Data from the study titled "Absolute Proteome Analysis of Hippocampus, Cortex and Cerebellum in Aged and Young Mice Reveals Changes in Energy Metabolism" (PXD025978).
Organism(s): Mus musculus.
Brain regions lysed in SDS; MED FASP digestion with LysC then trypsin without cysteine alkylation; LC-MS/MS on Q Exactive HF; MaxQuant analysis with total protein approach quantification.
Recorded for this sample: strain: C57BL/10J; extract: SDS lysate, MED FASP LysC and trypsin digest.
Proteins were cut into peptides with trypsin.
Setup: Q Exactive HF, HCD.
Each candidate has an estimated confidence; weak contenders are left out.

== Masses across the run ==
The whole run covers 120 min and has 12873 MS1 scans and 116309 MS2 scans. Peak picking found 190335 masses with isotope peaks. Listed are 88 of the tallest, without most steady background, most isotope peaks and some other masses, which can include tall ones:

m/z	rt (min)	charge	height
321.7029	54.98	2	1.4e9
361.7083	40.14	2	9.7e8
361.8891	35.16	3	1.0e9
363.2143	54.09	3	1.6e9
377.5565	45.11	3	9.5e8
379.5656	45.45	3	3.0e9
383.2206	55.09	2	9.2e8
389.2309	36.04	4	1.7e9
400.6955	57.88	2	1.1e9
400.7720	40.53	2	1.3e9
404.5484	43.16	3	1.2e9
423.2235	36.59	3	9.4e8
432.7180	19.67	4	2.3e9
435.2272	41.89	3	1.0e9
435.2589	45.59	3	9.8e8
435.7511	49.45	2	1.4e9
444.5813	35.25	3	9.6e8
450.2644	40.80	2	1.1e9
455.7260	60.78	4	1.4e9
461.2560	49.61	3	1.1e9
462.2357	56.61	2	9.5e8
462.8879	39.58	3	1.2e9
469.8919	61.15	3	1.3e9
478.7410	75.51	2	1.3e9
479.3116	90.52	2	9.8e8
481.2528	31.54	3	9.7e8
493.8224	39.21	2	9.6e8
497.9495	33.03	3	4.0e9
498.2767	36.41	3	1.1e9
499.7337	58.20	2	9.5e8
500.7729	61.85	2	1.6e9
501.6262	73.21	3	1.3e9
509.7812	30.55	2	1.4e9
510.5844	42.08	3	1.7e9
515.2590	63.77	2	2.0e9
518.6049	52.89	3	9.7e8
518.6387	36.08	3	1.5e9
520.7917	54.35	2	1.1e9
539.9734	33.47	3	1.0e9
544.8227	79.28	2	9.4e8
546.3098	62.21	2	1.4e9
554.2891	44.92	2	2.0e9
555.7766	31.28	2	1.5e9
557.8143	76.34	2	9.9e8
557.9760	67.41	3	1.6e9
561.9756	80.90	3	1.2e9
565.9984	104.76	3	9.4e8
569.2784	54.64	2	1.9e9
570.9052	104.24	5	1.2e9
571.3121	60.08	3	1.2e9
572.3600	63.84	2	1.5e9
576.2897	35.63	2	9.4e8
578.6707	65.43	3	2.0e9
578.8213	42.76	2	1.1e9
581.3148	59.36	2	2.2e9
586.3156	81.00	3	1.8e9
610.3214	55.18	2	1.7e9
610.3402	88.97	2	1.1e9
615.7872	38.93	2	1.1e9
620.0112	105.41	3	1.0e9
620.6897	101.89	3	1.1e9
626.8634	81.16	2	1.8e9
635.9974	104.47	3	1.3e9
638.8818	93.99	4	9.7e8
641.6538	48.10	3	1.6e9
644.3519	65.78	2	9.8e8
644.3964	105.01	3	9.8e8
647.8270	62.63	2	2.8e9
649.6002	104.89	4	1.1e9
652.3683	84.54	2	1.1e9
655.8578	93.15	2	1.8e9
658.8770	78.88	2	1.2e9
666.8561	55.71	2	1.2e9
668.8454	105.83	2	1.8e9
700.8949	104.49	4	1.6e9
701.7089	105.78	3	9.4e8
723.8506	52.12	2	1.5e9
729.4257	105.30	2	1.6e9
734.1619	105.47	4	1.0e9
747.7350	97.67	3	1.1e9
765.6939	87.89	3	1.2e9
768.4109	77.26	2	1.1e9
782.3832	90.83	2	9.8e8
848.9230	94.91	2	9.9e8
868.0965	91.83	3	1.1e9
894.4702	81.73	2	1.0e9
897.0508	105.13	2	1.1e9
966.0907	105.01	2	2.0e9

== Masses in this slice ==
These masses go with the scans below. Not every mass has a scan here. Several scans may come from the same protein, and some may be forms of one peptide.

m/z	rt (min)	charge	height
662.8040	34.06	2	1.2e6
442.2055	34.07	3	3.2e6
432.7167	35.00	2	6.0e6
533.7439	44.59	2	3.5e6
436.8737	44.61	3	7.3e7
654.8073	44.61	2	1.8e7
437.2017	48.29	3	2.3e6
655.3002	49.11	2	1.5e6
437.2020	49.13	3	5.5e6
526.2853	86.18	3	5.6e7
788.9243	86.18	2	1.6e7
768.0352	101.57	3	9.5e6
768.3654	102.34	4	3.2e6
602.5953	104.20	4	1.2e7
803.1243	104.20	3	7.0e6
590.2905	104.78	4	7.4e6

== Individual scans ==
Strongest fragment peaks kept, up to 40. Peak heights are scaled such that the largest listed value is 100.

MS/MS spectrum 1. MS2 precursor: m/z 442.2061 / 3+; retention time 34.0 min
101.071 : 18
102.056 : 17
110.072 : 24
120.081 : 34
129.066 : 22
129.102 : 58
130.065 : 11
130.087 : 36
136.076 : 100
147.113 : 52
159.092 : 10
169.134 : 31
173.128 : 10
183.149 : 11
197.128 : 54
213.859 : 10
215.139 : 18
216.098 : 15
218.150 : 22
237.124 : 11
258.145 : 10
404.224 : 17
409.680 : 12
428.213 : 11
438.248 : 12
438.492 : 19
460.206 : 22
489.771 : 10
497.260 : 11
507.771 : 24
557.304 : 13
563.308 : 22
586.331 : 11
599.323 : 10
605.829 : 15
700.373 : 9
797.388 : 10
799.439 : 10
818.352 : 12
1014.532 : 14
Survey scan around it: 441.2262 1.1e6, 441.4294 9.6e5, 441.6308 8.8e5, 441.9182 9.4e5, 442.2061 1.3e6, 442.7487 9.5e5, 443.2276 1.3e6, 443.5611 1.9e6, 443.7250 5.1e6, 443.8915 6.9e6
Peptide candidates:
  EIYTSNHM[+15.9949]WK	0.90
Fragment annotation: 102.056 a1 | 110.072 imm H | 129.102 y1-18 | 130.087 y1-17 | 136.076 imm Y | 147.113 y1 | 159.092 imm W | 215.139 a2 | 409.680 y6^2 | 460.206 y7^2 | 818.352 y6

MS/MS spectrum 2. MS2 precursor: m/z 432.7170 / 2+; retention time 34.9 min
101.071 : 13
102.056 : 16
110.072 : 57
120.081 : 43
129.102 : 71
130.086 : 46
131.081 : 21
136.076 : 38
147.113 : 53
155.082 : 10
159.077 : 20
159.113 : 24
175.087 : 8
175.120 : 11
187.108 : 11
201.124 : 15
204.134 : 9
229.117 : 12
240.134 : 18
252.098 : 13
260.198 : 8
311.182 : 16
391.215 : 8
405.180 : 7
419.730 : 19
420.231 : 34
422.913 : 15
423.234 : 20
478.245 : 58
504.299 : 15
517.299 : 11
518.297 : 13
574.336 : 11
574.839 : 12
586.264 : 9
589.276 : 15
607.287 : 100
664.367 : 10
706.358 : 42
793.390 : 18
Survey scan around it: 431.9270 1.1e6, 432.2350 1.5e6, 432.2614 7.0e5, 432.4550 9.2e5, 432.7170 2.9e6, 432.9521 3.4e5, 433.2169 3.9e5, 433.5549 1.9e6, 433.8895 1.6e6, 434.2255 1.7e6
Peptide candidates:
  ASVESCIR	0.99
Fragment annotation: 102.056 imm E | 131.081 a2 | 159.077 b2 | 175.120 y1 | 240.134 b3-18 | 391.215 y3 | 478.245 y4 | 589.276 y5-18 | 607.287 y5 | 706.358 y6 | 793.390 y7

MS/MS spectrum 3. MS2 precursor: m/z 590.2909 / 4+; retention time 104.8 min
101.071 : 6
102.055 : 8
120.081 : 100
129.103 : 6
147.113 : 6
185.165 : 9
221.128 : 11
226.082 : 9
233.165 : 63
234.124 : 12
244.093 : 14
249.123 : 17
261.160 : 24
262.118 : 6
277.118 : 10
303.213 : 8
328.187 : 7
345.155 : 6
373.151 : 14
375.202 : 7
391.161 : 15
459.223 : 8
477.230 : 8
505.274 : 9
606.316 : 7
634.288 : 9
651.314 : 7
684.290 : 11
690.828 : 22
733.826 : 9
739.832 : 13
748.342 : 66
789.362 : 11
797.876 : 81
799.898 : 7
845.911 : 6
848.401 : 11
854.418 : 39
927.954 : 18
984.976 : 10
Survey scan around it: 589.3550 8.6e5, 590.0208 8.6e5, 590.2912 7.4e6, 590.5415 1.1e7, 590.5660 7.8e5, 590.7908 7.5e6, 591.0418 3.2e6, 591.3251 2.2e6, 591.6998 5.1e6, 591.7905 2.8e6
Peptide candidates:
  LFENFLVDICRACNNTSDRK	0.99
Fragment annotation: 102.055 imm E | 120.081 imm F | 129.103 y1-18 | 147.113 y1 | 226.082 int EN-18 | 233.165 a2 | 234.124 int NF-28 | 244.093 int EN | 249.123 int FE-28 | 261.160 b2 | 262.118 int NF | 277.118 int FE | 303.213 y2 | 328.187 int LVD | 373.151 int FEN-18 | 375.202 int NFL | 391.161 int FEN | 505.274 y4 | 606.316 y5 | 634.288 y11^2 | 651.314 b5 | 690.828 y12^2 | 739.832 y13-17^2 | 748.342 y13^2 | 789.362 y14-17^2 | 797.876 y14^2 | 845.911 y15-17^2 | 854.418 y15^2 | 927.954 y16^2 | 984.976 y17^2

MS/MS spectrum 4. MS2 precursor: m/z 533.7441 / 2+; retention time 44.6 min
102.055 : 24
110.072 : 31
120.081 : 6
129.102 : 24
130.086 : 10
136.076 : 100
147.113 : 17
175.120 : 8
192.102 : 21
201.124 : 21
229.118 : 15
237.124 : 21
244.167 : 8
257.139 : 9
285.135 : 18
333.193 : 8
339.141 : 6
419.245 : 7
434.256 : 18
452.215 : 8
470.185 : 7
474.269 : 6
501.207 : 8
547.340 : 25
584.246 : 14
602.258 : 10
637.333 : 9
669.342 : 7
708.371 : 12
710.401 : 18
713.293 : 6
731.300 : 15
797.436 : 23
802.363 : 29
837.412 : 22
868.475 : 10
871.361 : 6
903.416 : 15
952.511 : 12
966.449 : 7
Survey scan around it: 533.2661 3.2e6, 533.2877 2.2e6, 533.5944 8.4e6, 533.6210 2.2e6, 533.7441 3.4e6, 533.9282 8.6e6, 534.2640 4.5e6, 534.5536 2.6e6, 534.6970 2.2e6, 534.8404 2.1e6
Peptide candidates:
  YTSNHMWK	0.98
Fragment annotation: 110.072 imm H | 129.102 y1-18 | 130.086 y1-17 | 136.076 imm Y | 147.113 y1 | 237.124 a2 | 333.193 y2 | 339.141 int SNH | 452.215 y7^2 | 470.185 int SNHM | 802.363 y6 | 903.416 y7

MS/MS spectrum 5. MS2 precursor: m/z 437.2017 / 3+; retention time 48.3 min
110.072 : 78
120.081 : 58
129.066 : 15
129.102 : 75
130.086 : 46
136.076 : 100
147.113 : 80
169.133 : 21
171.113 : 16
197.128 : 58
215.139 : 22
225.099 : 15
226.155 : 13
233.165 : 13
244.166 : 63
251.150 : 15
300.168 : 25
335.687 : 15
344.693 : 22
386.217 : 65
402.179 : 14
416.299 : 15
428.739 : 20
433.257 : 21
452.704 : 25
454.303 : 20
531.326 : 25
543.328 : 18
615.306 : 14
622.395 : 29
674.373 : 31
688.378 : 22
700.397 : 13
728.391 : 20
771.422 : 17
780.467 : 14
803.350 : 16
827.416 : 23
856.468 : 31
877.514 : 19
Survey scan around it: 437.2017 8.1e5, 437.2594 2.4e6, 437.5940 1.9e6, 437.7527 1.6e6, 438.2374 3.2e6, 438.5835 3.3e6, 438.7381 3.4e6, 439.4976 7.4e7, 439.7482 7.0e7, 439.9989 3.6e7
Against scan 1, the neutral mass is about 15.01 Da lighter. The peaks in common include that scan's y1. Shifted by that mass, divided by the ion's charge: scan 1's y6 to 803.350, y6^2 to 402.179, y7^2 to 452.704.
Peptide candidates:
  EIYTSN[+0.9840]HMWK	0.60
Fragment annotation: 110.072 imm H | 129.102 y1-18 | 130.086 y1-17 | 136.076 imm Y | 147.113 y1 | 215.139 a2 | 402.179 y6^2 | 452.704 y7^2 | 803.350 y6

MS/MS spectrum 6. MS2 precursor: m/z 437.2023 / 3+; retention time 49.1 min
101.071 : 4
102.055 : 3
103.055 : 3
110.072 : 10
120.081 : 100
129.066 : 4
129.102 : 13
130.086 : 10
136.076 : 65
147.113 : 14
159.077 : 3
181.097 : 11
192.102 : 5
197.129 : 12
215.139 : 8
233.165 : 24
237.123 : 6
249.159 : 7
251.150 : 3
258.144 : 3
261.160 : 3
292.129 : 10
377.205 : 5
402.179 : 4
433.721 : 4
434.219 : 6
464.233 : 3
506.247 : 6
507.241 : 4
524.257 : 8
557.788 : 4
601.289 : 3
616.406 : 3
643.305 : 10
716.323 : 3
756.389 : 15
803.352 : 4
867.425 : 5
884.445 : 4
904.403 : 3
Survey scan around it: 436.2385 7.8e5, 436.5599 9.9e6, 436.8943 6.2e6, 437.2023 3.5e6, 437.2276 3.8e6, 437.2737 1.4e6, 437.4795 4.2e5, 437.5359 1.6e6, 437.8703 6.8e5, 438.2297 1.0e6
Against scan 1, the neutral mass is about 15.01 Da lighter. Shared peaks include that scan's y1. Moved by the same mass, divided by the ion's charge: scan 1's y6 to 803.352, y6^2 to 402.179.
Peptide candidates:
  EIYTSN[+0.9840]HMWK	0.95
Fragment annotation: 102.055 a1 | 110.072 imm H | 129.102 y1-18 | 130.086 y1-17 | 136.076 imm Y | 147.113 y1 | 215.139 a2 | 402.179 y6^2 | 464.233 y3 | 507.241 b4 | 601.289 y4 | 716.323 y5 | 803.352 y6 | 904.403 y7

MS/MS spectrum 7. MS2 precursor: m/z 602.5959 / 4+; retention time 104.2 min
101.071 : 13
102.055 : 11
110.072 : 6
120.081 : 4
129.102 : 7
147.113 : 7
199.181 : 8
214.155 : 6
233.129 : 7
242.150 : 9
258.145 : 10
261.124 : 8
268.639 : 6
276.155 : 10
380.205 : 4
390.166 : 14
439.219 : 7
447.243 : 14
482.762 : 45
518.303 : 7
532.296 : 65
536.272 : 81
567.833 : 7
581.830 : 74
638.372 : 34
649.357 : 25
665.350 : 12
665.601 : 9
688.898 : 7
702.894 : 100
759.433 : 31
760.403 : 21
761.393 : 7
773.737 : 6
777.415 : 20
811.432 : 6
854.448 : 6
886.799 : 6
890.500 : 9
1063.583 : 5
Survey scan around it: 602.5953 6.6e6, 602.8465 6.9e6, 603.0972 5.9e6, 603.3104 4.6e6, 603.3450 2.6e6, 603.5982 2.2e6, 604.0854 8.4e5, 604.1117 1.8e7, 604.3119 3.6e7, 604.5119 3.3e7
Peptide candidates:
  LLRNMGAHAVVLELLQIPYEK	0.99
Fragment annotation: 101.071 imm Q | 102.055 imm E | 110.072 imm H | 129.102 y1-18 | 147.113 y1 | 199.181 a2 | 214.155 int LQ-28 | 233.129 int PY-28 | 242.150 int LQ | 258.145 y2-18 | 261.124 int PY | 268.639 y4^2 | 276.155 y2 | 380.205 y6-18^2 | 390.166 int PYE | 439.219 y3 | 447.243 b8^2 | 482.762 b9^2 | 532.296 b10^2 | 536.272 y4 | 581.830 b11^2 | 638.372 b12^2 | 649.357 y5 | 702.894 b13^2 | 759.433 b14^2 | 777.415 y6 | 890.500 y7 | 1063.583 b10

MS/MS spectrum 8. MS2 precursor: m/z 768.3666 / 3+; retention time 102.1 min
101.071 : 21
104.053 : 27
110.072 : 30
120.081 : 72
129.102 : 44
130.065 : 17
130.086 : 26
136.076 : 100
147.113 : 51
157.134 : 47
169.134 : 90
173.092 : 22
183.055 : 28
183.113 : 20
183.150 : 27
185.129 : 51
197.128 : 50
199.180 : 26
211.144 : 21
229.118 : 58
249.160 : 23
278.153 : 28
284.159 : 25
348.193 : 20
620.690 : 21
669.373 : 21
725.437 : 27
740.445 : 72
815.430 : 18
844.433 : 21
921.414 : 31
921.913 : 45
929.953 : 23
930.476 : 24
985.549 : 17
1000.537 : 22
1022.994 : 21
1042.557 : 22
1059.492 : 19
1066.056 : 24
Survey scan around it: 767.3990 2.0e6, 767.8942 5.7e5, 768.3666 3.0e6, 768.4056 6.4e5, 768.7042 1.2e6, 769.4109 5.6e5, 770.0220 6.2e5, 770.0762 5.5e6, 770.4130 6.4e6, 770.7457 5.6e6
Peptide candidates:
  IAYINFLNHCYVDTEVEMK via the M+1 peak	0.50
  IAYINFLN[+0.9840]HCYVDTEVEMK	0.10
  IAYIN[+0.9840]FLNHCYVDTEVEMK	0.10
Either deamidation, or the instrument picked a heavier isotope.
Fragment annotation (best match): 104.053 imm M | 110.072 imm H | 120.081 imm F | 129.102 y1-18 | 130.086 y1-17 | 136.076 imm Y | 147.113 y1 | 157.134 a2 | 185.129 b2 | 278.153 y2 | 348.193 b3 | 921.414 y15^2 | 921.913 y15^2 13C | 1059.492 y17^2

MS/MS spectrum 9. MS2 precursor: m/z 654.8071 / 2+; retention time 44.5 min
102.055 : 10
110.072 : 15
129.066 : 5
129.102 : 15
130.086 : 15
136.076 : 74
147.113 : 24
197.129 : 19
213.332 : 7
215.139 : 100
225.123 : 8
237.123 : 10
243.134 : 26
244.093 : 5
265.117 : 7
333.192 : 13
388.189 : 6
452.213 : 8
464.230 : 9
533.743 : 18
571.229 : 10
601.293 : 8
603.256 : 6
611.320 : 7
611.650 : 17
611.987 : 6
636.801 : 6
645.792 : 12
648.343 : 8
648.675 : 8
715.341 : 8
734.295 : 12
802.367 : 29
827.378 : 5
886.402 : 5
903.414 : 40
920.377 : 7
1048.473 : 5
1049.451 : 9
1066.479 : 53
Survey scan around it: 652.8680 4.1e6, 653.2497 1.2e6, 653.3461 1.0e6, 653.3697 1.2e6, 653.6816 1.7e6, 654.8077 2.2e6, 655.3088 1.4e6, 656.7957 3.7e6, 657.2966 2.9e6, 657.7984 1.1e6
Relative to scan 6, the neutral mass is about 0.99 Da lighter. The peaks in common include scan 6's y1, y3 and y4. Shifted by that mass: that scan's y5 to 715.341, y6 to 802.367, y7 to 903.414.
Peptide candidates:
  EIYTSNHMWK	0.99
Fragment annotation: 102.055 a1 | 110.072 imm H | 129.102 y1-18 | 130.086 y1-17 | 136.076 imm Y | 147.113 y1 | 215.139 a2 | 225.123 b2-18 | 237.123 int YT-28 | 243.134 b2 | 265.117 int YT | 333.192 y2 | 388.189 b3-18 | 452.213 y7^2 | 464.230 y3 | 533.743 y8^2 | 601.293 y4 | 715.341 y5 | 802.367 y6 | 903.414 y7 | 1048.473 y8-18 | 1049.451 y8-17 | 1066.479 y8

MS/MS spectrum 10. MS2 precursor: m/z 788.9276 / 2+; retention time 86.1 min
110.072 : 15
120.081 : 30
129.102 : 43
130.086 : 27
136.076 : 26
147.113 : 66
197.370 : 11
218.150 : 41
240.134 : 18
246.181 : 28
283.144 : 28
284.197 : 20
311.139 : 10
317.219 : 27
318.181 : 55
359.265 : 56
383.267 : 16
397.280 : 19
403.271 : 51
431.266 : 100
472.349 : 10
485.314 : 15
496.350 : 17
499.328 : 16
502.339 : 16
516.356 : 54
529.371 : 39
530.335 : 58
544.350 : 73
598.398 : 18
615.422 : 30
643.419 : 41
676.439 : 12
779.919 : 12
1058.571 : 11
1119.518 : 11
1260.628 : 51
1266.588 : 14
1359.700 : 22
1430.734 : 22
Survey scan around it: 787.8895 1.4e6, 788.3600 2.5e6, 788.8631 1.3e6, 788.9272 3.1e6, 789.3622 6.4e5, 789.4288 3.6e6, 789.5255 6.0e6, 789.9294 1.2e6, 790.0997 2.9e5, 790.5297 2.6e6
Peptide candidates:
  ASVESCIRVLSDVAK	0.90
Fragment annotation: 129.102 y1-18 | 130.086 y1-17 | 147.113 y1 | 218.150 y2 | 240.134 b3-18 | 317.219 y3 | 779.919 p-18^2 | 1058.571 b10 | 1260.628 b12 | 1359.700 b13 | 1430.734 b14

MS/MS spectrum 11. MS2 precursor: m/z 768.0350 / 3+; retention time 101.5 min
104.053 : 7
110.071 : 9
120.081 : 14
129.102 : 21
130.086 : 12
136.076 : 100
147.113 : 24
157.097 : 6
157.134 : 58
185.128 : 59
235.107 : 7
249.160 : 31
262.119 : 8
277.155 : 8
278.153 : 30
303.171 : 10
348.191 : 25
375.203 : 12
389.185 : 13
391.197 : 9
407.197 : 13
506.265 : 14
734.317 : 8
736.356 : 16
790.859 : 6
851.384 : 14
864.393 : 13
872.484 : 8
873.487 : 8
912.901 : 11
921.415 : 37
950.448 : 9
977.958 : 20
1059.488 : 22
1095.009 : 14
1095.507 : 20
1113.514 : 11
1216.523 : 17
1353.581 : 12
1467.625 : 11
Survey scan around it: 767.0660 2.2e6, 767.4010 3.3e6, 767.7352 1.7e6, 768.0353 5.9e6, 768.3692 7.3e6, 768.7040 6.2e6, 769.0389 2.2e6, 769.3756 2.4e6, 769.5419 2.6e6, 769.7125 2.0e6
Peptide candidates:
  IAYINFLNHCYVDTEVEMK	0.99
Fragment annotation: 104.053 imm M | 110.071 imm H | 120.081 imm F | 129.102 y1-18 | 130.086 y1-17 | 136.076 imm Y | 147.113 y1 | 157.134 a2 | 185.128 b2 | 235.107 int AY | 249.160 int YI-28 | 262.119 int NF | 277.155 int YI | 278.153 y2 | 348.191 b3 | 375.203 int INF | 389.185 y3-18 | 391.197 int YIN | 407.197 y3 | 506.265 y4 | 734.317 y12^2 | 736.356 y6 | 790.859 y13^2 | 851.384 y7 | 864.393 y14^2 | 912.901 y15-17^2 | 921.415 y15^2 | 950.448 y8 | 977.958 y16^2 | 1059.488 y17^2 | 1095.009 y18^2 | 1095.507 y9-18 | 1113.514 y9 | 1216.523 y10 | 1353.581 y11 | 1467.625 y12

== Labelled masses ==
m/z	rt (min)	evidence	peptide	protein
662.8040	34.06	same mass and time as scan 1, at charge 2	EIYTSNHM[+15.9949]WK	Itpr1
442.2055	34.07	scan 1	EIYTSNHM[+15.9949]WK	Itpr1
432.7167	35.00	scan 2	ASVESCIR	Itpr1 (or a close relative)
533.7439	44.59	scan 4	YTSNHMWK	Itpr1
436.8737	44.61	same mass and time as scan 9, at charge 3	EIYTSNHMWK	Itpr1
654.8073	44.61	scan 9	EIYTSNHMWK	Itpr1
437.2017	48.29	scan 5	EIYTSN[+0.9840]HMWK (uncertain)	Itpr1, if the peptide is right
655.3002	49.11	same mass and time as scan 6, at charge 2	EIYTSN[+0.9840]HMWK	Itpr1
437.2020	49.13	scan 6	EIYTSN[+0.9840]HMWK	Itpr1
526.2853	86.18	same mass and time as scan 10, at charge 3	ASVESCIRVLSDVAK	Itpr1
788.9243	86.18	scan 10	ASVESCIRVLSDVAK	Itpr1
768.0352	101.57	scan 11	IAYINFLNHCYVDTEVEMK	Itpr1
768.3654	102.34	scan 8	IAYINFLNHCYVDTEVEMK via the M+1 peak (uncertain)	Itpr1, if the peptide is right
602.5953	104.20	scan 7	LLRNMGAHAVVLELLQIPYEK	Itpr1
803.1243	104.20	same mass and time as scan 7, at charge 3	LLRNMGAHAVVLELLQIPYEK	Itpr1
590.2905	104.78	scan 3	LFENFLVDICRACNNTSDRK	Itpr1

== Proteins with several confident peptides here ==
- Scans 1, 2, 3, 4, 6, 7, 9, 10 and 11: 7 peptides of Inositol 1,4,5-trisphosphate-gated calcium channel ITPR1 (Itpr1, P11881). These scans cover residues 1204-1224, 1420-1468 and 1530-1544 of its 2749 residues. 1 of the peptides could also come from a close relative. Scans 5 and 8 may belong here too.